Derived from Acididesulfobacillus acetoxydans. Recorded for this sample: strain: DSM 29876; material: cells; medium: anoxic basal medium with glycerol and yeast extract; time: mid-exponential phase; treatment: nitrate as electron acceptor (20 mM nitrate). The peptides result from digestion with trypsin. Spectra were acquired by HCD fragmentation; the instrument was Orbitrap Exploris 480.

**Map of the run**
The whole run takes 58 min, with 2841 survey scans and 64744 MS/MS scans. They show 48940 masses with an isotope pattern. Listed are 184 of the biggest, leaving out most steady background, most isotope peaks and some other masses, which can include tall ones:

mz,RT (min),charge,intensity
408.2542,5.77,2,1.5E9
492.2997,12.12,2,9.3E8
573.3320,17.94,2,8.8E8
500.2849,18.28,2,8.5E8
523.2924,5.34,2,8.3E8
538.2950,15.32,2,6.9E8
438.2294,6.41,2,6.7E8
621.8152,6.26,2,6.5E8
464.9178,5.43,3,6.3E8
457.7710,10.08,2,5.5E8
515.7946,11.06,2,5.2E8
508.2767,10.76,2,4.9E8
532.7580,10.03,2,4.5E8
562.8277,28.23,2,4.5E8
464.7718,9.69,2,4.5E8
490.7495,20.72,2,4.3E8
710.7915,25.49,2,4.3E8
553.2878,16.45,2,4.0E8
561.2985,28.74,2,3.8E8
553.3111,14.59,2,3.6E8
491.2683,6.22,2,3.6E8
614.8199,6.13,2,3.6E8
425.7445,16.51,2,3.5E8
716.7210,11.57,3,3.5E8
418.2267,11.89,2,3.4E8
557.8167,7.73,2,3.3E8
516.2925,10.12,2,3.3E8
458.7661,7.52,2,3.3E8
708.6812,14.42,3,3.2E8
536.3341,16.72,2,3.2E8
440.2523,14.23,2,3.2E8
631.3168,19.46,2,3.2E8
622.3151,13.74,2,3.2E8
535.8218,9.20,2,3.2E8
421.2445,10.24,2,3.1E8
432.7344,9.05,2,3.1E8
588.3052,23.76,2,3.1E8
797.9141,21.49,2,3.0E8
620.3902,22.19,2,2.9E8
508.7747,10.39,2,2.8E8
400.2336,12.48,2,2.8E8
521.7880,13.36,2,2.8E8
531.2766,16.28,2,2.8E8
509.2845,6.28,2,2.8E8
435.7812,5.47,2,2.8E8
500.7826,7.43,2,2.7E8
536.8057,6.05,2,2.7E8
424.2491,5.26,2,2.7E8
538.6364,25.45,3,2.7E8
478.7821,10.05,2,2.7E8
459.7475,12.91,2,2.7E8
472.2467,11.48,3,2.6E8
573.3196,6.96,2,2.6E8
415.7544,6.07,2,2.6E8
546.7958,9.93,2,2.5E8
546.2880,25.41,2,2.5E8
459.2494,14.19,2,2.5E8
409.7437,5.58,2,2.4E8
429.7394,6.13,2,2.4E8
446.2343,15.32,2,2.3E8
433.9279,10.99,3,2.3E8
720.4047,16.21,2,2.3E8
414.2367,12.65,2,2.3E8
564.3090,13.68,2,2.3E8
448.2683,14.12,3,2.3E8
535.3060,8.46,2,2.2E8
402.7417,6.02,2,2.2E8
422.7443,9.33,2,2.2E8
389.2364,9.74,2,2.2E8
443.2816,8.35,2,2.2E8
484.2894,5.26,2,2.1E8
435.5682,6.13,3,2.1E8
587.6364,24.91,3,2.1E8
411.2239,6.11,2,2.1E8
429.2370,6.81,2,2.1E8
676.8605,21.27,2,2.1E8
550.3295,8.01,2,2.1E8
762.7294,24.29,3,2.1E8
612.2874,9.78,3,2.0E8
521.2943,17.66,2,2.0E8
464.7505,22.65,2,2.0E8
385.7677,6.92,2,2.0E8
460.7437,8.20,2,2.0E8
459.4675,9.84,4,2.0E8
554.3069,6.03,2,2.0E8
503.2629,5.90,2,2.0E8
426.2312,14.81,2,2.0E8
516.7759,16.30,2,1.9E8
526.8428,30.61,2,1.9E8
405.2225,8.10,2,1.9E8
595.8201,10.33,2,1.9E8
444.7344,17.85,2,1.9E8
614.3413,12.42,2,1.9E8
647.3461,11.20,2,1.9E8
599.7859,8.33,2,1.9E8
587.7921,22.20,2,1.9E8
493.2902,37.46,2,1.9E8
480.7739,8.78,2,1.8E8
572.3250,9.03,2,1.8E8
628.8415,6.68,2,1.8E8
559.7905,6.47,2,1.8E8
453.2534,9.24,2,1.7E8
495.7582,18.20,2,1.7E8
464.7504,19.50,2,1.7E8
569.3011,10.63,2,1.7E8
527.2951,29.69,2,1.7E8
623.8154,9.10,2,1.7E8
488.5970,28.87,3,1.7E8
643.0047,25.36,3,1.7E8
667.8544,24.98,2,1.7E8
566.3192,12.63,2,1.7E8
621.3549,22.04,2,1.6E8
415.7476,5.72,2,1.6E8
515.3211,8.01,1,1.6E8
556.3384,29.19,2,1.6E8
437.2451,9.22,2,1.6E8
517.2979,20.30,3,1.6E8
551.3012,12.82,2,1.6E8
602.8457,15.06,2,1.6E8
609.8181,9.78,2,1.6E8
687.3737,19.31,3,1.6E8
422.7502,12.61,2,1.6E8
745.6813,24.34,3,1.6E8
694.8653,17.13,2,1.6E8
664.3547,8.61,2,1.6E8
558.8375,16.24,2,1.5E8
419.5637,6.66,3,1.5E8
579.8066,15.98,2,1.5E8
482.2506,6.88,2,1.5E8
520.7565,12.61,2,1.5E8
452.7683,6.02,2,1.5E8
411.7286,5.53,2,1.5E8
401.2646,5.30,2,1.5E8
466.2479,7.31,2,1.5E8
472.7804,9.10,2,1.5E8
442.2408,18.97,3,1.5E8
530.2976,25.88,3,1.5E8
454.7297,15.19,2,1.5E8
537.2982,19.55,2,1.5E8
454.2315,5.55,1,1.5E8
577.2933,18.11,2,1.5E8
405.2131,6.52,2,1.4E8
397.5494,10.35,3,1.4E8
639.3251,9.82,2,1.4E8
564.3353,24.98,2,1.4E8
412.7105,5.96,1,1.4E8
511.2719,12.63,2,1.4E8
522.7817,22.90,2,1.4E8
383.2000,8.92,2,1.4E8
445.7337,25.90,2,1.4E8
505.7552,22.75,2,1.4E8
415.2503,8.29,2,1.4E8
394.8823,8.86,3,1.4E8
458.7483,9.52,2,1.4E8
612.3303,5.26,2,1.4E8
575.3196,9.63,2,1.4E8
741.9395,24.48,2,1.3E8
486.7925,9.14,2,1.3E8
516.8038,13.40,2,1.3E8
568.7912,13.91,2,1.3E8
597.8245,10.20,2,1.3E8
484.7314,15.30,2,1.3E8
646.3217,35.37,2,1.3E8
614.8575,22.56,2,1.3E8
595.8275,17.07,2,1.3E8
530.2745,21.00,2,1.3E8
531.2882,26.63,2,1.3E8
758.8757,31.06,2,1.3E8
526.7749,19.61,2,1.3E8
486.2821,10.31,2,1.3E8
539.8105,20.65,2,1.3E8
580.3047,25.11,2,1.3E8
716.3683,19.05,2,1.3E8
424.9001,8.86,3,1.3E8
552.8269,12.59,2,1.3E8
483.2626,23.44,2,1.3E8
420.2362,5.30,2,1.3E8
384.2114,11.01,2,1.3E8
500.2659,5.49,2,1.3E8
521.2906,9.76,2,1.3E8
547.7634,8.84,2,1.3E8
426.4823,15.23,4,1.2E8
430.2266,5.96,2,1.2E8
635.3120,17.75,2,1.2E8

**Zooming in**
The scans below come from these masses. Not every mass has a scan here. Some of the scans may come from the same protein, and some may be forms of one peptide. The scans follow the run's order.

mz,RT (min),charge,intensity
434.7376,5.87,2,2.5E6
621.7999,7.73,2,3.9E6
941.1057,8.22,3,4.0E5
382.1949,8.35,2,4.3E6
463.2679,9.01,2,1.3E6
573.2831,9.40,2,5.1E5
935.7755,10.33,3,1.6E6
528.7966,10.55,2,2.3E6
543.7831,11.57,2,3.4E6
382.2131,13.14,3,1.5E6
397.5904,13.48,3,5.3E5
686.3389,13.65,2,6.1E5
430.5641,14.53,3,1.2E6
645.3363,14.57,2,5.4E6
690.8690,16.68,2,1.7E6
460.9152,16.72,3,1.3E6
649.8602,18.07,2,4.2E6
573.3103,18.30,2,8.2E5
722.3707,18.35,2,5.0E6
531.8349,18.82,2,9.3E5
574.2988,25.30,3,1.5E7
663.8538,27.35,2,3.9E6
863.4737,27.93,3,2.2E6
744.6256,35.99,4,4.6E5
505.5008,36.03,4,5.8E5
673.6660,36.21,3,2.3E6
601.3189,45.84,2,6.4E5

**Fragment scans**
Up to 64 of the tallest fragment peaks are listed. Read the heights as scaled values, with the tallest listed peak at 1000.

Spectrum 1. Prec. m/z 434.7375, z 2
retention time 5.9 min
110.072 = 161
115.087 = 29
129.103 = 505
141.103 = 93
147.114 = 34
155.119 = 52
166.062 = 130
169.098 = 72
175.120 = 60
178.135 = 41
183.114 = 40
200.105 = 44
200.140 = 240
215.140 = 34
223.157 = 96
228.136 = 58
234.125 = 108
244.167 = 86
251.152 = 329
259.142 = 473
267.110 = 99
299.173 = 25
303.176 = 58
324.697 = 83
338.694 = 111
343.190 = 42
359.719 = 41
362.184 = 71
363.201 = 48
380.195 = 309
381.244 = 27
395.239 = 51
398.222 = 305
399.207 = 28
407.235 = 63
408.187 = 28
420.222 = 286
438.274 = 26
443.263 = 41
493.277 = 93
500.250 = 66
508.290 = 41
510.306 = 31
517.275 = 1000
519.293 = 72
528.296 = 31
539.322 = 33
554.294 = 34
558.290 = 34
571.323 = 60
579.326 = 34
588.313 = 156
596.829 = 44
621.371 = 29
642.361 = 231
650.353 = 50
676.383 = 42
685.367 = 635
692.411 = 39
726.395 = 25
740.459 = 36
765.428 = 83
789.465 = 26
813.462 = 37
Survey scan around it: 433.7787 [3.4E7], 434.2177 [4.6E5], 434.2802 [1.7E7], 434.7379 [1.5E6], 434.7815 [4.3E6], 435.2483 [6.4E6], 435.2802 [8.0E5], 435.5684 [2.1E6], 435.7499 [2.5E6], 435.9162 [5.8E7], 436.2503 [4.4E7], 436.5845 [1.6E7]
Top candidate: AASDHLVR
Certainty: good, 90%
From: dTDP-glucose 4,6-dehydratase (DEACI_0010, A0A8S0XD49)
Annotation: 110.07 -> immonium H | 115.09 -> a2 | 175.12 -> y1 | 726.40 -> y6

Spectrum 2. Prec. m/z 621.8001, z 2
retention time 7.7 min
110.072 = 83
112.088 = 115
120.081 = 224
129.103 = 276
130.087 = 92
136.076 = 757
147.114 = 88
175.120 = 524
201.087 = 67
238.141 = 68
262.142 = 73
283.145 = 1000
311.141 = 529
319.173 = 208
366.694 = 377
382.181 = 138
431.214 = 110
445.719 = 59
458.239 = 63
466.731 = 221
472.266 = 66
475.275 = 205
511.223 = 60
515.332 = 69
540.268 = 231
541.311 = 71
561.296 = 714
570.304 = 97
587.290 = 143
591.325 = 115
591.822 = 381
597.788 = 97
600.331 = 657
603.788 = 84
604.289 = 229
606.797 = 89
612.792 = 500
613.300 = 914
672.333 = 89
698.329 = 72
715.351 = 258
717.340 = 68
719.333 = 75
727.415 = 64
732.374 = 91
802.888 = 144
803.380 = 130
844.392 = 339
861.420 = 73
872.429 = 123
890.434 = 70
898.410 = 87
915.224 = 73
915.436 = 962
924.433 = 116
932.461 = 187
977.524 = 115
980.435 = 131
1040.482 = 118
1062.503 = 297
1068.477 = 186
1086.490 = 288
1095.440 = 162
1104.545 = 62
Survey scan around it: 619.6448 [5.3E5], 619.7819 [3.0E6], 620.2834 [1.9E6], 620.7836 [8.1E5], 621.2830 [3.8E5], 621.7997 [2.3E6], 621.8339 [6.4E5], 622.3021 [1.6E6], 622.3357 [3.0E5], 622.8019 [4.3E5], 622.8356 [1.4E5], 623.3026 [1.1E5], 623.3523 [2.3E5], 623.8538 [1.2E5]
Top candidate: YFAEQERGSR
Certainty: firm, 99%
From: Transcription termination/antitermination protein NusA (nusA, A0A8S0X0F1)
Annotation: 112.09 -> immonium R-NH3 | 120.08 -> immonium F | 136.08 -> immonium Y | 175.12 -> y1 | 201.09 -> internal-AE | 283.15 -> a2 | 311.14 -> b2 | 319.17 -> y3 | 366.69 -> y6++ | 382.18 -> b3 | 431.21 -> y7++ | 466.73 -> y8++ | 475.28 -> y4 | 511.22 -> b4 | 540.27 -> y9++ | 587.29 -> y5-NH3 | 612.79 -> prec-H2O++ | 715.35 -> y6-NH3 | 732.37 -> y6 | 844.39 -> y7-NH3 | 861.42 -> y7 | 915.44 -> y8-NH3 | 924.43 -> b7 | 932.46 -> y8 | 1040.48 -> a9 | 1062.50 -> y9-NH3 | 1068.48 -> b9

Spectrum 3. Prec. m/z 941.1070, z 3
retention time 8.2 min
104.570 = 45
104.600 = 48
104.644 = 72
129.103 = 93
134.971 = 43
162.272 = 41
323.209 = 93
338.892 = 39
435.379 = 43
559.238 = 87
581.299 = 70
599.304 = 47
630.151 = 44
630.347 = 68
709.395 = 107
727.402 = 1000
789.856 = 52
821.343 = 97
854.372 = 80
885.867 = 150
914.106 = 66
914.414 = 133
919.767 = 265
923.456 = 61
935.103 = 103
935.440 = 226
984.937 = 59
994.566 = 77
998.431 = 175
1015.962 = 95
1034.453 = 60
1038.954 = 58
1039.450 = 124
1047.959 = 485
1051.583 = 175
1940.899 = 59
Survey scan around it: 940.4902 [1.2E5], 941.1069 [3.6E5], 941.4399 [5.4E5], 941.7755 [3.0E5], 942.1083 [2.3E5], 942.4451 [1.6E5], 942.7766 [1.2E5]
Top candidate: KGEEDYRSEGGM[Oxidation]TGQEGPAVPPKEEK
Certainty: good, 90%
From: Transcription termination/antitermination protein NusA (nusA, A0A8S0X0F1)
Annotation: 129.10 -> y1-H2O | 323.21 -> internal-PPK | 559.24 -> b5 | 581.30 -> internal-PPKEE | 630.35 -> y5 | 709.40 -> y6-H2O | 727.40 -> y6 | 821.34 -> b15++ | 885.87 -> b16++ | 935.10 -> prec-H2O+++ | 935.44 -> prec-NH3+++ | 994.57 -> y9 | 998.43 -> b19++ | 1038.95 -> b20-H2O++ | 1039.45 -> b20-NH3++ | 1047.96 -> b20++ | 1051.58 -> y10

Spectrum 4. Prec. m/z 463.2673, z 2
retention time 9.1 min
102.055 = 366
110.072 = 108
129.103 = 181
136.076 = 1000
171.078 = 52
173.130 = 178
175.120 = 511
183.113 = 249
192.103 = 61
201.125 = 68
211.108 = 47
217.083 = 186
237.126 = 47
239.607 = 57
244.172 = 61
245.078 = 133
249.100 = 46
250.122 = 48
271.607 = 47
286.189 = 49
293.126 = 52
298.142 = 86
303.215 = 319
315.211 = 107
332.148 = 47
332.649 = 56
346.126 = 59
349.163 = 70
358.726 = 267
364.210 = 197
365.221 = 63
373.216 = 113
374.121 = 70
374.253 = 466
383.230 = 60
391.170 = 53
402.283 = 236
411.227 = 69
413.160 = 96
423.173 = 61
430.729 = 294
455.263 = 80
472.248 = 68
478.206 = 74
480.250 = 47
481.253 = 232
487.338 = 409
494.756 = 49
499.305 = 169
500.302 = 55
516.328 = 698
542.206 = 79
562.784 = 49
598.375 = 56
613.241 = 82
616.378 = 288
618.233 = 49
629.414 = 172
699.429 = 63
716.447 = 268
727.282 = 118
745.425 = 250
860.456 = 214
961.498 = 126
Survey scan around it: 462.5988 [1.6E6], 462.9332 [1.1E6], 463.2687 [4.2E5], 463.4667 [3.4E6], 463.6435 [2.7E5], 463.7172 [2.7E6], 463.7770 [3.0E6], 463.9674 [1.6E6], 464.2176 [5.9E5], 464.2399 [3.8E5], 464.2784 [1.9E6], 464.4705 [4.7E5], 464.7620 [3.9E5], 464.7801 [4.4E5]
Top candidate: not identified
Part of the spectrum fits: M[Oxidation]QHEANYTDEELAKR, 4+, precursor 463.47. Ions: 175.12 -> y1 | 303.22 -> y2 | 374.25 -> y3 | 413.16 -> b3 | 487.34 -> y4 | 542.21 -> b4 | 613.24 -> b5 | 616.38 -> y5 | 727.28 -> b6 | 745.43 -> y6 | 961.50 -> y8

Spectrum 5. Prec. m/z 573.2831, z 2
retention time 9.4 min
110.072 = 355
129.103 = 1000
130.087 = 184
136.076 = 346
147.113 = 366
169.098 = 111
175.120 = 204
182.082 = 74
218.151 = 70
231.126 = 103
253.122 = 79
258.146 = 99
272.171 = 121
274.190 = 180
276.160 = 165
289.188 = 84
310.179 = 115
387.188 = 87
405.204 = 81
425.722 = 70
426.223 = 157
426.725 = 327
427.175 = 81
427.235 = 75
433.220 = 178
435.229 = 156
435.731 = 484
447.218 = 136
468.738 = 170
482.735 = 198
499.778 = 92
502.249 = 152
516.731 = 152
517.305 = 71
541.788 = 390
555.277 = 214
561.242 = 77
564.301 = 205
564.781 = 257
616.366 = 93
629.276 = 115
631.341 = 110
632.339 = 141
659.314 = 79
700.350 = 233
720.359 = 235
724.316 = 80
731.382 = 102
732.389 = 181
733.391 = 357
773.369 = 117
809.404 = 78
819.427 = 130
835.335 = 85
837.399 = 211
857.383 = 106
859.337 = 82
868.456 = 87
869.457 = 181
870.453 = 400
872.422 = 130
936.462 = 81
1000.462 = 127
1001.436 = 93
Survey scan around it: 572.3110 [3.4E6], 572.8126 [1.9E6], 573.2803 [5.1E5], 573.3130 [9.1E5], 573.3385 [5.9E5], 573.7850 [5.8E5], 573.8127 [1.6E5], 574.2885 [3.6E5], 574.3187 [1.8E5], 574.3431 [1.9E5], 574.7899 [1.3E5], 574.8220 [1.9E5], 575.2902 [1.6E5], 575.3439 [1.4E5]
Top candidate: GGYDHVVEAAK
Certainty: firm, 99%
From: Ribulokinase (araB, A0A8S0W7I3)
Annotation: 110.07 -> immonium H | 129.10 -> y1-H2O | 130.09 -> y1-NH3 | 136.08 -> immonium Y | 147.11 -> y1 | 218.15 -> y2 | 289.19 -> y3 | 425.72 -> y8-H2O++ | 426.22 -> y8-NH3++ | 517.31 -> y5 | 616.37 -> y6 | 629.28 -> b6 | 857.38 -> b8 | 868.46 -> y8

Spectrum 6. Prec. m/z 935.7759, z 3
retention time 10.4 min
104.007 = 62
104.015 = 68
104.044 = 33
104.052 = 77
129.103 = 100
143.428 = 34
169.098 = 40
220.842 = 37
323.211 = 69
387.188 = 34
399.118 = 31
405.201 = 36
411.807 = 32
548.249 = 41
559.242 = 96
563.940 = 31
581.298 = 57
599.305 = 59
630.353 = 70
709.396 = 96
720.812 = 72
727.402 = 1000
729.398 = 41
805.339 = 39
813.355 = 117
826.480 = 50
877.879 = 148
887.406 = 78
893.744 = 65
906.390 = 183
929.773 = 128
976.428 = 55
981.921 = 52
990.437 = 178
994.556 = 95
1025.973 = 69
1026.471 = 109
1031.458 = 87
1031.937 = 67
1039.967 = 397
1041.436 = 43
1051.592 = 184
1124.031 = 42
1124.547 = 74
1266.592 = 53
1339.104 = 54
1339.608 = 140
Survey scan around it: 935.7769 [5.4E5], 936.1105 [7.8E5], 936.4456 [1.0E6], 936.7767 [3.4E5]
Against scan 3, this peptide measures about 15.99 Da lighter. Shared peaks include that scan's b5, y5, y6, y9 and y10. Shifted by that mass, divided by the ion's charge: that scan's b15++ to 813.36, b16++ to 877.88, b19++ to 990.44, b20++ to 1039.97.
Top candidate: KGEEDYRSEGGMTGQEGPAVPPKEEK
Certainty: good, 90%
From: Transcription termination/antitermination protein NusA (nusA, A0A8S0X0F1)
Annotation: 104.05 -> immonium M | 129.10 -> y1-H2O | 169.10 -> b2-NH3 | 323.21 -> internal-PPK | 387.19 -> y3-H2O | 405.20 -> y3 | 559.24 -> b5 | 581.30 -> internal-PPKEE | 630.35 -> y5 | 709.40 -> y6-H2O | 720.81 -> b13++ | 727.40 -> y6 | 813.36 -> b15++ | 826.48 -> y7 | 877.88 -> b16++ | 906.39 -> b17++ | 929.77 -> prec-H2O+++ | 981.92 -> b19-NH3++ | 990.44 -> b19++ | 994.56 -> y9 | 1031.46 -> b20-NH3++ | 1039.97 -> b20++ | 1051.59 -> y10 | 1124.03 -> y21++ | 1339.10 -> y25++ | 1339.61 -> y25++ iso1

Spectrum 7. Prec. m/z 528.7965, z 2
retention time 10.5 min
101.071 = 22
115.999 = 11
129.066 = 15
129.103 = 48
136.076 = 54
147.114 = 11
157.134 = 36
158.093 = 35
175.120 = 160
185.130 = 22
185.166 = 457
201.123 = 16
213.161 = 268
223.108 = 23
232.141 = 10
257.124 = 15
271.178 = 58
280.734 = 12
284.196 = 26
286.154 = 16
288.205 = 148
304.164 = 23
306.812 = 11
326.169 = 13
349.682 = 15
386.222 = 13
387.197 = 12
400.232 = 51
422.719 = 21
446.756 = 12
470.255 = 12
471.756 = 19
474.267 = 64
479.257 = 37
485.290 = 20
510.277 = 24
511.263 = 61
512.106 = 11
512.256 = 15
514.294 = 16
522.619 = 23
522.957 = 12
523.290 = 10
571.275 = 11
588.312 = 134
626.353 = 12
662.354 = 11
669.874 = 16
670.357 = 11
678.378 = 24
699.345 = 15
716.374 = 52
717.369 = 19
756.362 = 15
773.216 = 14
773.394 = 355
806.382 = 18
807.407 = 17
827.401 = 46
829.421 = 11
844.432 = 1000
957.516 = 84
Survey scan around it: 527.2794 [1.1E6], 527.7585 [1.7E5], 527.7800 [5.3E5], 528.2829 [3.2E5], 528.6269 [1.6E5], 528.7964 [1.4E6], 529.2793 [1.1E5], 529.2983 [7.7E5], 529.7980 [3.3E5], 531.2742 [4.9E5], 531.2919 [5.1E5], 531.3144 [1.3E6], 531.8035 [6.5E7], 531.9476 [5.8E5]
Top candidate: VLAGQNGLER
Certainty: firm, 99%
From: PucR C-terminal helix-turn-helix domain protein (DEACI_1609, A0A8S0XB98)
Annotation: 101.07 -> immonium Q | 129.07 -> internal-AG | 157.13 -> internal-LA-CO | 158.09 -> y1-NH3 | 175.12 -> y1 | 185.13 -> internal-LA | 185.17 -> a2 | 213.16 -> b2 | 257.12 -> internal-AGQ | 284.20 -> b3 | 286.15 -> y2-H2O | 304.16 -> y2 | 349.68 -> y6-H2O++ | 387.20 -> y7++ | 422.72 -> y8++ | 470.26 -> y9-H2O++ | 474.27 -> y4 | 479.26 -> y9++ | 588.31 -> y5 | 699.35 -> y6-NH3 | 716.37 -> y6 | 756.36 -> y7-NH3 | 773.39 -> y7 | 827.40 -> y8-NH3 | 844.43 -> y8 | 957.52 -> y9

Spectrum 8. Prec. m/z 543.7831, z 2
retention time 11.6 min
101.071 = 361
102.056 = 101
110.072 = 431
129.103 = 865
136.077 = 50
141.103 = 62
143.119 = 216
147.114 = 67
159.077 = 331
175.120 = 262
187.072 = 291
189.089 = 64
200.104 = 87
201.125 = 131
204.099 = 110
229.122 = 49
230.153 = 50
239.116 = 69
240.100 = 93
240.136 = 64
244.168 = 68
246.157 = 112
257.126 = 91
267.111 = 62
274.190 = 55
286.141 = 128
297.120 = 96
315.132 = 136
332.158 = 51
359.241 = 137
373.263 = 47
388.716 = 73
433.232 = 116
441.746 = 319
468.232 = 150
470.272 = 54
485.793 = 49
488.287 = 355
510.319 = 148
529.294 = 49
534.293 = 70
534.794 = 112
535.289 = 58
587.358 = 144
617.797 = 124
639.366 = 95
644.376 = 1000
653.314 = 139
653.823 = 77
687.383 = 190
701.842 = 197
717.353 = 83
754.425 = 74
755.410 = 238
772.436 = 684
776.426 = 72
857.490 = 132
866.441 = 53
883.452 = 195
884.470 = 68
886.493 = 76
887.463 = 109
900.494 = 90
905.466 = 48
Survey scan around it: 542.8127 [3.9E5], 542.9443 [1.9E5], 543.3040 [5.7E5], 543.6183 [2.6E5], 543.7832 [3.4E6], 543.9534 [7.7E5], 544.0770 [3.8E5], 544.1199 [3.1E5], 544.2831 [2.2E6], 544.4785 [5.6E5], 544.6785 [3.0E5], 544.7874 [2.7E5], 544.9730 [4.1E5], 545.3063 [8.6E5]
Top candidate: DAQQGVELAR
Certainty: firm, 99%
From: Cobalamin (Vitamin B12)-binding domain protein (DEACI_1424, A0A8S0WX69)
Annotation: 101.07 -> immonium Q | 102.06 -> immonium E | 159.08 -> a2 | 175.12 -> y1 | 187.07 -> b2 | 200.10 -> internal-AQ | 201.13 -> internal-VE-CO | 229.12 -> internal-VE | 246.16 -> y2 | 257.13 -> internal-QQ | 286.14 -> internal-GVE | 297.12 -> b3-H2O | 315.13 -> b3 | 359.24 -> y3 | 441.75 -> y8-H2O++ | 470.27 -> y4-H2O | 488.29 -> y4 | 587.36 -> y5 | 644.38 -> y6 | 754.43 -> y7-H2O | 755.41 -> y7-NH3 | 772.44 -> y7 | 900.49 -> y8

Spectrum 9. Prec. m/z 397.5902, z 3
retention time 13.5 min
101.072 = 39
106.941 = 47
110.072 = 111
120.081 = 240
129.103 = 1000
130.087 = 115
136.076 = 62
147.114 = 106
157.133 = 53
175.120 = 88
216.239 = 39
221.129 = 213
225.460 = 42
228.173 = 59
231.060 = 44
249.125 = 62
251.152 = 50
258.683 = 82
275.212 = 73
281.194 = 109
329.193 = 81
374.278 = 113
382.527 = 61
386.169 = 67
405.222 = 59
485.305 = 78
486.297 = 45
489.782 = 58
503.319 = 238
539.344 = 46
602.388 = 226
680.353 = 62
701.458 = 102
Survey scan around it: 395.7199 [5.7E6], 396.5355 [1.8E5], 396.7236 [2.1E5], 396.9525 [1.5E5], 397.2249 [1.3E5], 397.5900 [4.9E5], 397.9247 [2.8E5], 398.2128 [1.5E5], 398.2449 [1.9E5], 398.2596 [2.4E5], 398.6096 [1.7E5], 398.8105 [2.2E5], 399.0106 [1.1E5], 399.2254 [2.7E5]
Top candidate: IKTFVVEVKK
Certainty: firm, 99%
From: Transcription termination/antitermination protein NusA (nusA, A0A8S0X0F1)
Annotation: 120.08 -> immonium F | 129.10 -> y1-H2O | 130.09 -> y1-NH3 | 147.11 -> y1 | 275.21 -> y2 | 374.28 -> y3 | 485.31 -> y4-H2O | 486.30 -> y4-NH3 | 503.32 -> y4 | 539.34 -> y9++ | 602.39 -> y5 | 701.46 -> y6

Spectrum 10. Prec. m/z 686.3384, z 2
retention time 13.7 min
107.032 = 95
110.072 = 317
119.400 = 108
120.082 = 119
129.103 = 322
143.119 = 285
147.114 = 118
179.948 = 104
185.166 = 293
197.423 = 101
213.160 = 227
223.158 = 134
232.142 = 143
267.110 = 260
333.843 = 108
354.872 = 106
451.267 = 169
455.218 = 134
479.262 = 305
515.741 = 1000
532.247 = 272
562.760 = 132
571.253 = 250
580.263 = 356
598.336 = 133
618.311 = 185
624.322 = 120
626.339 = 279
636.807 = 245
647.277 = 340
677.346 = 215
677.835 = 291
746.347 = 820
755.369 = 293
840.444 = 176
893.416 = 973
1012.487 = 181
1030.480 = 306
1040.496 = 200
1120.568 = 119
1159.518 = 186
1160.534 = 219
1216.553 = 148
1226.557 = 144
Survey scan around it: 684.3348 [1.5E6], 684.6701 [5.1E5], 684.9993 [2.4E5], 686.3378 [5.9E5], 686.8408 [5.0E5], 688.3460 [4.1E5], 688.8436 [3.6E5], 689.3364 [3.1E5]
Top candidate: VLEHFVDNGEGR
Certainty: firm, 99%
From: Tfp pilus assembly protein, ATPase PilM (DEACI_1513, A0A8S0X5E6)
Annotation: 110.07 -> immonium H | 120.08 -> immonium F | 185.17 -> a2 | 213.16 -> b2 | 232.14 -> y2 | 267.11 -> internal-EH | 451.27 -> a4 | 479.26 -> b4 | 515.74 -> y9++ | 532.25 -> y5 | 571.25 -> y10-H2O++ | 580.26 -> y10++ | 598.34 -> a5 | 626.34 -> b5 | 636.81 -> y11++ | 647.28 -> y6 | 677.84 -> prec-NH3++ | 746.35 -> y7 | 893.42 -> y8 | 1030.48 -> y9 | 1159.52 -> y10
Probably mixed in: RTSHAAMPGMWK, 2+, precursor 686.84. Ions: 147.11 -> y1 | 618.31 -> y5 | 624.32 -> b6 | 755.37 -> b7 | 1226.56 -> b11

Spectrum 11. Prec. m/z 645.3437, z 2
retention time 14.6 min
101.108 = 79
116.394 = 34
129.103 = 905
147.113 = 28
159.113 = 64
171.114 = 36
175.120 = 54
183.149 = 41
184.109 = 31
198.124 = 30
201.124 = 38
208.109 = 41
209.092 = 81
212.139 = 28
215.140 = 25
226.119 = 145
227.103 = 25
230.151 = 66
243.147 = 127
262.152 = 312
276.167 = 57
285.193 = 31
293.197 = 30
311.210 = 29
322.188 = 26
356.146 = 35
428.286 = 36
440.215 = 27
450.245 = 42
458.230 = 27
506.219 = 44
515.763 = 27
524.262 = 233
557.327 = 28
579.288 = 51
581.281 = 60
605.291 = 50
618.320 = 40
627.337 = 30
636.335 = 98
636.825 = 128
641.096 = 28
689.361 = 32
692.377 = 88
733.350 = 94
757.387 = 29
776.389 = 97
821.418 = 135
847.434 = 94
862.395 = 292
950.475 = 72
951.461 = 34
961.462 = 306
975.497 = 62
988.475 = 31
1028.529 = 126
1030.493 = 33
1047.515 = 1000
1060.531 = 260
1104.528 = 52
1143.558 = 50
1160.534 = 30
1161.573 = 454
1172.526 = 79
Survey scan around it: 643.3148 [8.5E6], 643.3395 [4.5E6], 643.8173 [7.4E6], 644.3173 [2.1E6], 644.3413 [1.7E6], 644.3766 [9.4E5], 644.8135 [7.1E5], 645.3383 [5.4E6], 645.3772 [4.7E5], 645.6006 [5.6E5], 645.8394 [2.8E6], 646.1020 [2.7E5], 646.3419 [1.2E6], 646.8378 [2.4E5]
Top candidate: KTVVEQVEDSR
Certainty: firm, 99%
From: Transcription termination/antitermination protein NusA (nusA, A0A8S0X0F1)
Annotation: 101.11 -> a1 | 175.12 -> y1 | 212.14 -> b2-H2O | 230.15 -> b2 | 262.15 -> y2 | 311.21 -> b3-H2O | 428.29 -> b4 | 506.22 -> y4 | 557.33 -> b5 | 605.29 -> y5 | 636.34 -> prec-H2O++ | 636.83 -> prec-NH3++ | 733.35 -> y6 | 862.40 -> y7 | 961.46 -> y8 | 1028.53 -> b9 | 1060.53 -> y9 | 1143.56 -> y10-H2O | 1161.57 -> y10

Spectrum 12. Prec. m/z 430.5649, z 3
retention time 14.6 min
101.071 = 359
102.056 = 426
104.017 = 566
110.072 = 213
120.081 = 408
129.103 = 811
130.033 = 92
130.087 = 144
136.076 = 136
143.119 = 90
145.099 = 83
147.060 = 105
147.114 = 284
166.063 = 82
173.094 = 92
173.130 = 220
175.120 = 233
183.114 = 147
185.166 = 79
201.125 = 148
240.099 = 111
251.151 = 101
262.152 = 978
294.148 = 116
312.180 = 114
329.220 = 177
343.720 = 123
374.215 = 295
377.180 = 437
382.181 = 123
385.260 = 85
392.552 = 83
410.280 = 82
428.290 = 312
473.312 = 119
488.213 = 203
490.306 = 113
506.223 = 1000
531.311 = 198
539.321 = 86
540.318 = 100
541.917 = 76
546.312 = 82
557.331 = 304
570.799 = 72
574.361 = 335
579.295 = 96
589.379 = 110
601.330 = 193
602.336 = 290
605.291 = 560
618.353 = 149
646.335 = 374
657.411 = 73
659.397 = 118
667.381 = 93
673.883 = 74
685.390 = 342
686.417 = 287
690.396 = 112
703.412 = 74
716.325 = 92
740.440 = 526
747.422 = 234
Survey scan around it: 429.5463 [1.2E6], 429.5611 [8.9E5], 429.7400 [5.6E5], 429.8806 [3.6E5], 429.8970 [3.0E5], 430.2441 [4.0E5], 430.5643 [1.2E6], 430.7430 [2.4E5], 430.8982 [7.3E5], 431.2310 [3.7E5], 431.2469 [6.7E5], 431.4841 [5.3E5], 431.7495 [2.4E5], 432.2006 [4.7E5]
The same neutral mass as scan 11, in a different charge state and at about the same time. Recurring here: that scan's b4, b5, y1, y2, y4 and y5.
Top candidate: KTVVEQVEDSR
Certainty: firm, 99%
From: Transcription termination/antitermination protein NusA (nusA, A0A8S0X0F1)
Annotation: 101.07 -> immonium Q | 102.06 -> immonium E | 175.12 -> y1 | 262.15 -> y2 | 294.15 -> y5-H2O++ | 329.22 -> b3 | 377.18 -> y3 | 410.28 -> b4-H2O | 428.29 -> b4 | 488.21 -> y4-H2O | 506.22 -> y4 | 539.32 -> b5-H2O | 557.33 -> b5 | 605.29 -> y5 | 667.38 -> b6-H2O | 685.39 -> b6 | 716.33 -> y6-NH3

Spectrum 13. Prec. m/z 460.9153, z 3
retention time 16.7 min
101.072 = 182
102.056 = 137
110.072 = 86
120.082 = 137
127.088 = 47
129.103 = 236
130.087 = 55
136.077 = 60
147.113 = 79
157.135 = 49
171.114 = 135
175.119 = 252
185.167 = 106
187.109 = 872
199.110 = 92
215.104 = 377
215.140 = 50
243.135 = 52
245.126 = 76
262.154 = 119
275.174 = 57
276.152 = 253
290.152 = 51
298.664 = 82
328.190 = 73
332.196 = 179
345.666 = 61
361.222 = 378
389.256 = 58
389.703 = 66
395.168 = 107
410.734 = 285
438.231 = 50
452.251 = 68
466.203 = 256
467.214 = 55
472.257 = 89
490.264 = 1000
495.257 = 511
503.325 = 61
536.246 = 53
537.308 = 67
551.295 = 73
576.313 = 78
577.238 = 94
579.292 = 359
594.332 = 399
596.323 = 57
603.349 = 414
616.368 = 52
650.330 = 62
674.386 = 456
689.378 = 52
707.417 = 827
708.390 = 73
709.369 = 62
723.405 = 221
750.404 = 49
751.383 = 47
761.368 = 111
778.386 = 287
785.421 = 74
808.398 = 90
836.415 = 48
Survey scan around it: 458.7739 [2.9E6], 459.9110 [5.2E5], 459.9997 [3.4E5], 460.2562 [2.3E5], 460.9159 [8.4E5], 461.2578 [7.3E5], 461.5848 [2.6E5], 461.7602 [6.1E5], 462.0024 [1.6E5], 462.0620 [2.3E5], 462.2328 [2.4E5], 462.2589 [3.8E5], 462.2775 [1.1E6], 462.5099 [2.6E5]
Top candidate: AGHEALQALEVSR
Certainty: firm, 99%
From: FmdE, Molybdenum formylmethanofuran dehydrogenase operon (DEACI_1996, A0A8S0WGW3)
Annotation: 101.07 -> a2 | 102.06 -> immonium E | 110.07 -> immonium H | 175.12 -> y1 | 187.11 -> internal-VS | 215.14 -> internal-LE-CO | 243.14 -> internal-LE | 245.13 -> y2-NH3 | 262.15 -> y2 | 290.15 -> b6++ | 345.67 -> b7-NH3++ | 361.22 -> y3 | 389.70 -> b8++ | 395.17 -> b4 | 466.20 -> b5 | 472.26 -> y4-H2O | 490.26 -> y4 | 551.30 -> b11-H2O++ | 579.29 -> b6 | 603.35 -> y5 | 674.39 -> y6 | 761.37 -> b8-NH3 | 778.39 -> b8 | 785.42 -> y7-NH3
Probably mixed in: DVLVYGGAK, 2+, precursor 461.26. Ions: 147.11 -> y1 | 215.10 -> b2 | 275.17 -> y3 | 328.19 -> b3 | 332.20 -> y4 | 495.26 -> y5 | 707.42 -> y7

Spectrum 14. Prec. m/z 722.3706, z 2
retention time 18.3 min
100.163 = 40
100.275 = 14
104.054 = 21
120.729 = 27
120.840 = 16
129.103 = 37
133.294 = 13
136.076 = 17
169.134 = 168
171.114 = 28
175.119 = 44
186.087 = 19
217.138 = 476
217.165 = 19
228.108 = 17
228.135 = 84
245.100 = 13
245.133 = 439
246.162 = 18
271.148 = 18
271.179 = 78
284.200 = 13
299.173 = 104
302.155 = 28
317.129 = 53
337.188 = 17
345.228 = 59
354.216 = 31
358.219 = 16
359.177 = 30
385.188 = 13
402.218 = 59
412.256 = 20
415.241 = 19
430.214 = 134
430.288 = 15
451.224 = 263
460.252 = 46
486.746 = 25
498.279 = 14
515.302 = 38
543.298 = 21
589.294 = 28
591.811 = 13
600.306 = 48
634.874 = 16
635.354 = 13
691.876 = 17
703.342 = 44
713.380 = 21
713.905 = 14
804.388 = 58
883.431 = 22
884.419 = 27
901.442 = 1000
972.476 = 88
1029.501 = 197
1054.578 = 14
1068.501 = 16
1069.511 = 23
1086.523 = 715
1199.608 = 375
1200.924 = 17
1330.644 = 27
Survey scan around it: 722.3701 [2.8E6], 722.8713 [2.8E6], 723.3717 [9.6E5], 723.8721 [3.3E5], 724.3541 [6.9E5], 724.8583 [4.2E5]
Top candidate: IMIGGAPTNEDVAR
Certainty: firm, 99%
From: Cobalamin (Vitamin B12)-binding domain protein (DEACI_1424, A0A8S0WX69)
Annotation: 104.05 -> immonium M | 171.11 -> internal-IG | 175.12 -> y1 | 186.09 -> internal-GGA | 217.14 -> a2 | 228.14 -> internal-IGG | 245.13 -> b2 | 299.17 -> internal-IGGA | 302.16 -> internal-MIG | 345.23 -> y3 | 358.22 -> b3 | 359.18 -> internal-MIGG | 415.24 -> b4 | 451.22 -> y8++ | 460.25 -> y4 | 486.75 -> y9++ | 515.30 -> a6 | 543.30 -> b6 | 589.29 -> y5 | 600.31 -> y12++ | 703.34 -> y6 | 804.39 -> y7 | 883.43 -> y8-H2O | 884.42 -> y8-NH3 | 901.44 -> y8 | 972.48 -> y9 | 1029.50 -> y10 | 1068.50 -> y11-H2O | 1086.52 -> y11 | 1199.61 -> y12 | 1330.64 -> y13

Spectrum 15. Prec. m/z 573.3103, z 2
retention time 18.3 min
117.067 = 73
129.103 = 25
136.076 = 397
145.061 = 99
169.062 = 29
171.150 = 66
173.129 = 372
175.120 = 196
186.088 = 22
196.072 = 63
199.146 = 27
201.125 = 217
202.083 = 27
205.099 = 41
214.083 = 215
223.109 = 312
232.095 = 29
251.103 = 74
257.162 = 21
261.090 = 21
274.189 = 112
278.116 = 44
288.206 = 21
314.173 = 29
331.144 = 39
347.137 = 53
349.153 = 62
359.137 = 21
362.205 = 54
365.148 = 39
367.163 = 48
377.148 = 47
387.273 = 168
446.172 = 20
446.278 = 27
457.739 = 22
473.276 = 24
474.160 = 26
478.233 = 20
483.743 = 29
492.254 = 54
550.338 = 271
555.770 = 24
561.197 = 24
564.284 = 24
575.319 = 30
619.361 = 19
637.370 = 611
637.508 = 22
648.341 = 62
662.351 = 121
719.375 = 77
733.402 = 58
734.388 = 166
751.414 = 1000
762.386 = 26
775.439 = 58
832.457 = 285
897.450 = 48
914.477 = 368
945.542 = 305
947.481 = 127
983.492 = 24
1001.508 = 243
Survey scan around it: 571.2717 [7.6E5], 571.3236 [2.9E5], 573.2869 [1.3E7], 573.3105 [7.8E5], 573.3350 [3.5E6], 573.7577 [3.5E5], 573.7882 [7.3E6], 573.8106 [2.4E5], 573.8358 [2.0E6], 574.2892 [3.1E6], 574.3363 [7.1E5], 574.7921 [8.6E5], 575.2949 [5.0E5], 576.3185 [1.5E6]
Top candidate: VVDLASDSIAR
Certainty: good, 90%
From: Tfp pilus assembly protein, ATPase PilM (DEACI_1513, A0A8S0X5E6)
Annotation: 171.15 -> a2 | 175.12 -> y1 | 199.15 -> b2 | 314.17 -> b3 | 446.28 -> y4 | 648.34 -> y6 | 719.38 -> y7 | 832.46 -> y8 | 947.48 -> y9
Probably mixed in: GSSYNSYLVR, 2+, precursor 573.29. Ions: 145.06 -> b2 | 232.10 -> b3 | 274.19 -> y2 | 387.27 -> y3 | 550.34 -> y4 | 637.37 -> y5 | 751.41 -> y6 | 914.48 -> y7 | 1001.51 -> y8

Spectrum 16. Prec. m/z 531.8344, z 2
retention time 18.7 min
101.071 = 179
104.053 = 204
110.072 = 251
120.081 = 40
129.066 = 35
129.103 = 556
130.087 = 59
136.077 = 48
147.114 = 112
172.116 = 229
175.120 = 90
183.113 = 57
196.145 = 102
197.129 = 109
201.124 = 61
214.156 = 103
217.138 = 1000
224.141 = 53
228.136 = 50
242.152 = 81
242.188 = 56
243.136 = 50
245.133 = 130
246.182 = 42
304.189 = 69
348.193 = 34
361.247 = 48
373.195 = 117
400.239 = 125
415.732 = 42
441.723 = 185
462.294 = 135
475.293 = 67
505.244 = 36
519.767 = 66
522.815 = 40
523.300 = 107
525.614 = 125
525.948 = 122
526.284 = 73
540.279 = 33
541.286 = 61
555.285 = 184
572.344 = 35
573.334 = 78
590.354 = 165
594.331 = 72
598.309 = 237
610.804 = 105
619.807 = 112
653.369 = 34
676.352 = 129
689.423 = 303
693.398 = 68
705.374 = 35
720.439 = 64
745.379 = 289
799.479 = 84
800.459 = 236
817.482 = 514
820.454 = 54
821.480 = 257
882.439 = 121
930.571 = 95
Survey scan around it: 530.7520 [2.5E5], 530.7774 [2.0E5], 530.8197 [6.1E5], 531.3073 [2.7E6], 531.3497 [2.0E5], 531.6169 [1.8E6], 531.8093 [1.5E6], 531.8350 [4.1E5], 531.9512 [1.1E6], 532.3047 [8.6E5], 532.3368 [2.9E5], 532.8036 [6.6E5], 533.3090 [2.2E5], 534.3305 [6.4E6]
Against scan 9, this peptide measures about 128.09 Da lighter. Recurring here: scan 9's y1. Shifted by that mass, divided by the ion's charge: scan 9's y3 to 246.18 (y2 here), y9++ to 475.29 (y8++ here).
Top candidate: IKTFVVEVK
Certainty: firm, 99%
From: Transcription termination/antitermination protein NusA (nusA, A0A8S0X0F1)
Annotation: 120.08 -> immonium F | 129.10 -> y1-H2O | 130.09 -> y1-NH3 | 147.11 -> y1 | 242.19 -> b2 | 246.18 -> y2 | 348.19 -> internal-TFV | 400.24 -> b7-H2O++ | 475.29 -> y8++ | 572.34 -> b5-NH3 | 720.44 -> y6 | 799.48 -> b7-H2O | 800.46 -> b7-NH3 | 817.48 -> b7 | 821.48 -> y7
Probably mixed in: MIQVQTTLK, 2+, precursor 531.31. Ions: 245.13 -> b2 | 361.25 -> y3 | 373.20 -> b3 | 462.29 -> y4 | 590.35 -> y5 | 689.42 -> y6 | 930.57 -> y8

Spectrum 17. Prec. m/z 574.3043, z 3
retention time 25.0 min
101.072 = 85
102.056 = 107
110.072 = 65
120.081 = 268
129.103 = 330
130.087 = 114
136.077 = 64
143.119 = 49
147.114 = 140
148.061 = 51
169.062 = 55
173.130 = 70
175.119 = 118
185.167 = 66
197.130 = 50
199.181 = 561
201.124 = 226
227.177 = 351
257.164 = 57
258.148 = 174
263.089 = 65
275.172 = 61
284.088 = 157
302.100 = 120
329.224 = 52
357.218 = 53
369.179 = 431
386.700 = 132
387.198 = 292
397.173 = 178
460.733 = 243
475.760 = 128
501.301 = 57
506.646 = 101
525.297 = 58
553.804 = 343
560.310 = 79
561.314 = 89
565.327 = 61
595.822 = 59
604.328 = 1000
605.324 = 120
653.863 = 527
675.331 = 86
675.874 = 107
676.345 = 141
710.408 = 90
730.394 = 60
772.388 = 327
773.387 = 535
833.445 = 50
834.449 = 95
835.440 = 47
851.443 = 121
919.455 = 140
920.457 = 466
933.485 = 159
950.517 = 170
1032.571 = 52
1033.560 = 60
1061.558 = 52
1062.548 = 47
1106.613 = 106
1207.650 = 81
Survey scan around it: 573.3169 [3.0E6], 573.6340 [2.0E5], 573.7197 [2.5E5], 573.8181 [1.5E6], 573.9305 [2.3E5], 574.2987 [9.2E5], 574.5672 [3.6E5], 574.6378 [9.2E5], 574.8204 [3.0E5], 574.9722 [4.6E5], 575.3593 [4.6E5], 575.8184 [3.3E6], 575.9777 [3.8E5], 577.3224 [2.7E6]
Top candidate: EGDIVTGVVQRYEQK
Certainty: firm, 99%
From: Transcription termination/antitermination protein NusA (nusA, A0A8S0X0F1)
Annotation: 101.07 -> immonium Q | 102.06 -> a1 | 129.10 -> y1-H2O | 130.09 -> y1-NH3 | 136.08 -> immonium Y | 147.11 -> y1 | 169.06 -> b2-H2O | 257.16 -> y2-H2O | 258.15 -> y2-NH3 | 275.17 -> y2 | 284.09 -> b3-H2O | 302.10 -> b3 | 357.22 -> internal-VTGV | 397.17 -> b4-H2O | 475.76 -> y7++ | 525.30 -> y8++ | 553.80 -> y9++ | 595.82 -> y10-NH3++ | 604.33 -> y10++ | 653.86 -> y11++ | 710.41 -> y12++ | 851.44 -> y6 | 933.49 -> y7-NH3 | 950.52 -> y7 | 1207.65 -> y10

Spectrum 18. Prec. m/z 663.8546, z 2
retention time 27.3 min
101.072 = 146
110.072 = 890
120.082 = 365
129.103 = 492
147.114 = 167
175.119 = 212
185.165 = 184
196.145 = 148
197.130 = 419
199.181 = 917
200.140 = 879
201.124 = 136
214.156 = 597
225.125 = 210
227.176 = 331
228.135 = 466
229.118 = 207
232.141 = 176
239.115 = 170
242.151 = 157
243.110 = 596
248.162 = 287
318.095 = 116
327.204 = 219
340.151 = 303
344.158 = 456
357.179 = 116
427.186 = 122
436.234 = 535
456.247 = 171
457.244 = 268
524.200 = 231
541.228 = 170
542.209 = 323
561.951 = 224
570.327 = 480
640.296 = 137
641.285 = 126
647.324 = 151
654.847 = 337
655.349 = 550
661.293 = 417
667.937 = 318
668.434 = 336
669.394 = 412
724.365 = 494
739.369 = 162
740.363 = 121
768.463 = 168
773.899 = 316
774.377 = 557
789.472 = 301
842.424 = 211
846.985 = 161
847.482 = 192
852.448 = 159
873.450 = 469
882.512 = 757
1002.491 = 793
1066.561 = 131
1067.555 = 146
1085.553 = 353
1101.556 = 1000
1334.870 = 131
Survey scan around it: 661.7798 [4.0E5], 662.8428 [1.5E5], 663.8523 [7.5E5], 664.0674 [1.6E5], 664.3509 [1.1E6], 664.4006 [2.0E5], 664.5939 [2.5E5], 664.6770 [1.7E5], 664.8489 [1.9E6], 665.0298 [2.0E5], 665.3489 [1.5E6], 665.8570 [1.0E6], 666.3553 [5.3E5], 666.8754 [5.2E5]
Top candidate: QLDSDVVLLTHS
Certainty: firm, 99%
From: S-adenosyl-L-methionine-dependent methyltransferase (DEACI_2914, A0A8S0XZ05)
Annotation: 101.07 -> a1 | 110.07 -> immonium H | 214.16 -> a2 | 225.13 -> b2-NH3 | 242.15 -> b2 | 243.11 -> y2 | 318.10 -> internal-DSD | 340.15 -> b3-NH3 | 344.16 -> y3 | 357.18 -> b3 | 427.19 -> b4-NH3 | 457.24 -> y4 | 541.23 -> b5-H2O | 542.21 -> b5-NH3 | 570.33 -> y5 | 640.30 -> b6-H2O | 641.29 -> b6-NH3 | 654.85 -> prec-H2O++ | 669.39 -> y6 | 739.37 -> b7-H2O | 768.46 -> y7 | 852.45 -> b8-H2O | 1085.55 -> y10
Probably mixed in: NIVEVINEADGR, 2+, precursor 664.85. Ions: 175.12 -> y1 | 228.14 -> b2 | 232.14 -> y2 | 327.20 -> b3 | 456.25 -> b4 | 661.29 -> y6 | 774.38 -> y7 | 873.45 -> y8 | 1002.49 -> y9 | 1101.56 -> y10

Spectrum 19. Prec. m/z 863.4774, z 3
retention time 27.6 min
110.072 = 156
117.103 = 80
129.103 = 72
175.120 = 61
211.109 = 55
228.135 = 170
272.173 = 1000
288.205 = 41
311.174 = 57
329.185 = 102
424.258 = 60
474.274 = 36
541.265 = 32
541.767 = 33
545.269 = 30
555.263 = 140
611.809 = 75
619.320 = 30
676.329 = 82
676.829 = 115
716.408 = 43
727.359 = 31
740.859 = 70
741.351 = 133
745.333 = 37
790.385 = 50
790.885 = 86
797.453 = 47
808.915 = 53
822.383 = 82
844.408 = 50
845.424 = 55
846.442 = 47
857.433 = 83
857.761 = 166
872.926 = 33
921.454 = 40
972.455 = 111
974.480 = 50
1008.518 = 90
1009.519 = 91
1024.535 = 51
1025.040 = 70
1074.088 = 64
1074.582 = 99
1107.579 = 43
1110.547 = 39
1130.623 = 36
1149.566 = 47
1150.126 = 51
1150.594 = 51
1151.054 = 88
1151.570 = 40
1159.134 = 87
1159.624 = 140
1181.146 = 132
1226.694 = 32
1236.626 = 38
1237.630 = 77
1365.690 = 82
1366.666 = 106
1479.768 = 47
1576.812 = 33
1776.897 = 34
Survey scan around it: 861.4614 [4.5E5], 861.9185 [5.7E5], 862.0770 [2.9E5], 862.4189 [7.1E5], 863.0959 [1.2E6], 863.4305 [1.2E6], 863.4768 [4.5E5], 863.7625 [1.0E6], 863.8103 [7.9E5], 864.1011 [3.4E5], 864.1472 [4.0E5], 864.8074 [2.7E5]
Top candidate: VQTIVTELKGEKIDIVNYSADPR
Certainty: firm, 99%
From: Transcription termination/antitermination protein NusA (nusA, A0A8S0X0F1)
Annotation: 175.12 -> y1 | 211.11 -> b2-NH3 | 228.14 -> b2 | 272.17 -> y2 | 311.17 -> b3-H2O | 329.19 -> b3 | 424.26 -> b4-H2O | 545.27 -> y5 | 822.38 -> y7 | 921.45 -> y8 | 1024.54 -> y18++ | 1025.04 -> y18++ iso1 | 1074.09 -> y19++ | 1074.58 -> y19++ iso1 | 1130.62 -> y20++ | 1149.57 -> y10 | 1150.13 -> b21-H2O++ | 1150.59 -> b21-NH3++ | 1159.13 -> b21++ | 1181.15 -> y21++ | 1576.81 -> y14
Probably mixed in: RAGEMEAVQHLEEVYENKGEIR, 3+, precursor 863.10. Ions: 288.21 -> y2 | 474.27 -> y4 | 716.41 -> y6 | 745.33 -> b7 | 844.41 -> b8 | 1008.52 -> y8 | 1236.63 -> y10

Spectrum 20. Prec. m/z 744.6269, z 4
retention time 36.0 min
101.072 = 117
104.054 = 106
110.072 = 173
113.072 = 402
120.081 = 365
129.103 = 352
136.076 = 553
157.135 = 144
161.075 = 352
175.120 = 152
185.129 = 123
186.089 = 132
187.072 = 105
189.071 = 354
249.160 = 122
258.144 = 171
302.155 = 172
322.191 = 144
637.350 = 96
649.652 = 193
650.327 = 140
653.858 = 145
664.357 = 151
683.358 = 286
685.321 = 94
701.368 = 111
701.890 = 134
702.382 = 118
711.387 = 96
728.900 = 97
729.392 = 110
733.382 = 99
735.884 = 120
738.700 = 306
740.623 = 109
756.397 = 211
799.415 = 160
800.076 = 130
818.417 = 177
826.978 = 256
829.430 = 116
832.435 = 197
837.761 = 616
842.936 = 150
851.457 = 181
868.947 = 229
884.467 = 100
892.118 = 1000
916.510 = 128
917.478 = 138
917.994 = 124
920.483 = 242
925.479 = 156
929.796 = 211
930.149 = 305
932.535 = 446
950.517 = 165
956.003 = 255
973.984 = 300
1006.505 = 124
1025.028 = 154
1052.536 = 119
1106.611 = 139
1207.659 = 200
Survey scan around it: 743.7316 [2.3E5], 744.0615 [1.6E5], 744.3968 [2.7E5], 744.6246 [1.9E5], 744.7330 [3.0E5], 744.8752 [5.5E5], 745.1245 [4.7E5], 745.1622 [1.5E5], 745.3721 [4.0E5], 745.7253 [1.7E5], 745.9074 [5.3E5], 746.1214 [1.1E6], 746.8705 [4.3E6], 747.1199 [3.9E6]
Compared with scan 17, this peptide measures about 1254.59 Da heavier. The peaks in common include scan 17's y6, y7, y10 and y11++.
Top candidate: GMIYDEYINREGDIVTGVVQRYEQK
Certainty: good, 90%
From: Transcription termination/antitermination protein NusA (nusA, A0A8S0X0F1)
Annotation: 101.07 -> immonium Q | 104.05 -> immonium M | 129.10 -> y1-H2O | 136.08 -> immonium Y | 161.08 -> a2 | 189.07 -> b2 | 258.14 -> y2-NH3 | 302.16 -> b3 | 653.86 -> y11++ | 664.36 -> y17+++ | 701.89 -> y12-NH3++ | 756.40 -> y19+++ | 799.42 -> y20+++ | 837.76 -> y21+++ | 851.46 -> y6 | 892.12 -> y22+++ | 929.80 -> y23+++ | 950.52 -> y7 | 1106.61 -> y9 | 1207.66 -> y10

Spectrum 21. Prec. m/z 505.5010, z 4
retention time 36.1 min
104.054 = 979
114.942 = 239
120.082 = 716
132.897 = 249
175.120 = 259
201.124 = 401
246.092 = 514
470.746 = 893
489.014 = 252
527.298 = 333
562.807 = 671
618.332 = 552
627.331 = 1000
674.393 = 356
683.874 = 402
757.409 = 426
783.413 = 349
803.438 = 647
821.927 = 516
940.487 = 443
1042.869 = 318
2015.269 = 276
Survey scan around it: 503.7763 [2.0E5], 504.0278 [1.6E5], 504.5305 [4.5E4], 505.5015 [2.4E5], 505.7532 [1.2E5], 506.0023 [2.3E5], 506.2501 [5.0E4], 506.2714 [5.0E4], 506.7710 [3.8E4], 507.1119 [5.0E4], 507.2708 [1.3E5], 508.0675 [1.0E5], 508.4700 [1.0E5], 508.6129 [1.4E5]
Top candidate: MNMEFIEAIHELEKER
Certainty: firm, 99%
From: Transcription termination/antitermination protein NusA (nusA, A0A8S0X0F1)
Annotation: 104.05 -> immonium M | 120.08 -> immonium F | 175.12 -> y1 | 246.09 -> b2 | 470.75 -> y7++ | 527.30 -> y8++ | 562.81 -> y9++ | 618.33 -> y10-H2O++ | 627.33 -> y10++ | 674.39 -> y5 | 683.87 -> y11++ | 757.41 -> y12++ | 803.44 -> y6 | 821.93 -> y13++ | 940.49 -> y7

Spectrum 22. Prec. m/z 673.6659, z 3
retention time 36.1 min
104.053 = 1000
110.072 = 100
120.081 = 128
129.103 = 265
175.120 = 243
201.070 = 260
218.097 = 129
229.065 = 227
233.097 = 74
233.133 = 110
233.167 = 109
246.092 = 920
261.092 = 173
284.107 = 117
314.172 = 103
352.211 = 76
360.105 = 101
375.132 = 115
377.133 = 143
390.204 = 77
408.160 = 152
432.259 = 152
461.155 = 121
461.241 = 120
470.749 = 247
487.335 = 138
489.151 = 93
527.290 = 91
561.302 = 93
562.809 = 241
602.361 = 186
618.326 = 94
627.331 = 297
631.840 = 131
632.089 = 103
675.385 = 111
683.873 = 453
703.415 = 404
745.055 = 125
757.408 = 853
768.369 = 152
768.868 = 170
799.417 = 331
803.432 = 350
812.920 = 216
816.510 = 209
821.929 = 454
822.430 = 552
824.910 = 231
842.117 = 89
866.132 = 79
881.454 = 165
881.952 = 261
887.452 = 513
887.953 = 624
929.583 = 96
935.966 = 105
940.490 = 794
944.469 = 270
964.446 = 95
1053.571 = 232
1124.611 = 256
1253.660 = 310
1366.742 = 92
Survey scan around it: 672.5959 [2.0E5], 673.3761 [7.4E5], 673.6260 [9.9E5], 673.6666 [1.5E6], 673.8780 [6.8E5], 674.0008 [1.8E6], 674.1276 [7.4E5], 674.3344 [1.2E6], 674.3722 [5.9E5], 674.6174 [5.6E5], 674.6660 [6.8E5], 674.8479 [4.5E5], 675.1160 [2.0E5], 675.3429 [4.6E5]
Same neutral mass as scan 21, at another charge and at about the same time. Shared peaks include scan 21's y7, y7++, y8++, y9++, y10++, y11++, y12++ and y13++.
Top candidate: MNMEFIEAIHELEKER
Certainty: firm, 99%
From: Transcription termination/antitermination protein NusA (nusA, A0A8S0X0F1)
Annotation: 104.05 -> immonium M | 110.07 -> immonium H | 120.08 -> immonium F | 175.12 -> y1 | 218.10 -> a2 | 229.07 -> b2-NH3 | 233.10 -> internal-ME-CO | 246.09 -> b2 | 261.09 -> internal-ME | 314.17 -> internal-IEA | 360.11 -> b3-NH3 | 375.13 -> internal-NME | 377.13 -> b3 | 390.20 -> internal-EFI | 408.16 -> internal-MEF | 432.26 -> y3 | 461.24 -> internal-FIEA | 470.75 -> y7++ | 489.15 -> b4-NH3 | 527.29 -> y8++ | 561.30 -> y4 | 562.81 -> y9++ | 618.33 -> y10-H2O++ | 627.33 -> y10++ | 683.87 -> y11++ | 757.41 -> y12++ | 803.43 -> y6 | 812.92 -> y13-H2O++ | 821.93 -> y13++ | 822.43 -> y13++ iso1 | 887.45 -> y14++ | 887.95 -> y14++ iso1 | 935.97 -> y15-NH3++ | 940.49 -> y7 | 944.47 -> y15++ | 1053.57 -> y8 | 1124.61 -> y9 | 1253.66 -> y10 | 1366.74 -> y11
Probably mixed in: M[Oxidation]LMTKDDLTRDQALLLLTDLAKR, 4+, precursor 673.38. Ions: 487.34 -> y4 | 602.36 -> y5 | 703.42 -> y6 | 929.58 -> y8 | 964.45 -> b8

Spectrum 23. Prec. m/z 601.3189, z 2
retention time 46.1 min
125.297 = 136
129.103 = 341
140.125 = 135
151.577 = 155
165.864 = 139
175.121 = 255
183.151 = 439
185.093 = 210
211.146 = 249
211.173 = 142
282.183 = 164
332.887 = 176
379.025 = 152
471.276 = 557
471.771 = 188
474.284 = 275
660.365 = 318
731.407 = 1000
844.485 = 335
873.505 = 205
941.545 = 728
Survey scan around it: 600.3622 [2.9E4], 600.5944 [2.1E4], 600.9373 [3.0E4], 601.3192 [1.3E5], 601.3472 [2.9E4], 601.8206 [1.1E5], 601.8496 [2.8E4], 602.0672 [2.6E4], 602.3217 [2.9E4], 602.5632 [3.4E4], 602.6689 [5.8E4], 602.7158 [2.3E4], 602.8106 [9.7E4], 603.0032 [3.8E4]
Top candidate: EMPLAWLWR
Certainty: firm, 99%
From: S-adenosyl-L-methionine-dependent methyltransferase (DEACI_2914, A0A8S0XZ05)
Annotation: 175.12 -> y1 | 183.15 -> internal-PL-CO | 211.15 -> internal-PL | 282.18 -> internal-PLA | 471.28 -> y7++ | 474.28 -> y3 | 660.37 -> y4 | 731.41 -> y5 | 844.49 -> y6 | 941.55 -> y7

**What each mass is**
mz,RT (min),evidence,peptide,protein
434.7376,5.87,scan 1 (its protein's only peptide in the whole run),AASDHLVR,"dTDP-glucose 4,6-dehydratase (A0A8S0XD49) (rests on one peptide)"
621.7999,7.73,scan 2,YFAEQERGSR,nusA
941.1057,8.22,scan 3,KGEEDYRSEGGM[Oxidation]TGQEGPAVPPKEEK,nusA
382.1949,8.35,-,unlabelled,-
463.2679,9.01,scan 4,unlabelled,-
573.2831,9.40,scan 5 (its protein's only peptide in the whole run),GGYDHVVEAAK,araB (rests on one peptide)
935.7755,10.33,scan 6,KGEEDYRSEGGMTGQEGPAVPPKEEK,nusA
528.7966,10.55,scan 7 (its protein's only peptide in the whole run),VLAGQNGLER,PucR C-terminal helix-turn-helix domain protein (A0A8S0XB98) (rests on one peptide)
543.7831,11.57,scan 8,DAQQGVELAR,Cobalamin (Vitamin B12)-binding domain protein (A0A8S0WX69)
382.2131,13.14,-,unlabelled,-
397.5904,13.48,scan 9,IKTFVVEVKK,nusA
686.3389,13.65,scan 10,VLEHFVDNGEGR,"Tfp pilus assembly protein, ATPase PilM (A0A8S0X5E6)"
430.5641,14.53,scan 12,KTVVEQVEDSR,nusA
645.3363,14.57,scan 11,KTVVEQVEDSR,nusA
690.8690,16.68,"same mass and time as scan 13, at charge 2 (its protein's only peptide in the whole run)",AGHEALQALEVSR,"FmdE, Molybdenum formylmethanofuran dehydrogenase operon (A0A8S0WGW3) (rests on one peptide)"
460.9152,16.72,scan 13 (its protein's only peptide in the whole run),AGHEALQALEVSR,"FmdE, Molybdenum formylmethanofuran dehydrogenase operon (A0A8S0WGW3) (rests on one peptide)"
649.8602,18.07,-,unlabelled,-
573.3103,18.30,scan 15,VVDLASDSIAR,"Tfp pilus assembly protein, ATPase PilM (A0A8S0X5E6)"
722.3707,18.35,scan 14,IMIGGAPTNEDVAR,Cobalamin (Vitamin B12)-binding domain protein (A0A8S0WX69)
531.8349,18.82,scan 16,IKTFVVEVK,nusA
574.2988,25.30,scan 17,EGDIVTGVVQRYEQK,nusA
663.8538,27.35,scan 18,QLDSDVVLLTHS,S-adenosyl-L-methionine-dependent methyltransferase (A0A8S0XZ05)
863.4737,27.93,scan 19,VQTIVTELKGEKIDIVNYSADPR,nusA
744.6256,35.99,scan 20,GMIYDEYINREGDIVTGVVQRYEQK,nusA
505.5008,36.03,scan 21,MNMEFIEAIHELEKER,nusA
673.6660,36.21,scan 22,MNMEFIEAIHELEKER,nusA
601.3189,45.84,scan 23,EMPLAWLWR,S-adenosyl-L-methionine-dependent methyltransferase (A0A8S0XZ05)

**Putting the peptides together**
- Scans 2, 3, 6, 9, 11, 12, 16, 17, 19, 20, 21 and 22: 9 peptides of Transcription termination/antitermination protein NusA (nusA, A0A8S0X0F1). These scans cover residues 1-16, 62-72, 124-148, 178-187, 258-280, 583-608 and 619-628 of its 636 residues.
- Scans 8 and 14: 2 peptides of Cobalamin (Vitamin B12)-binding domain protein (DEACI_1424, A0A8S0WX69). These scans cover residues 173-186 and 196-205 of its 211 residues.
- Scans 10 and 15: 2 peptides of Tfp pilus assembly protein, ATPase PilM (DEACI_1513, A0A8S0X5E6). These scans cover residues 141-152 and 181-191 of its 417 residues.
- Scans 18 and 23: 2 peptides of S-adenosyl-L-methionine-dependent methyltransferase (DEACI_2914, A0A8S0XZ05). These scans cover residues 265-273 and 289-300 of its 300 residues.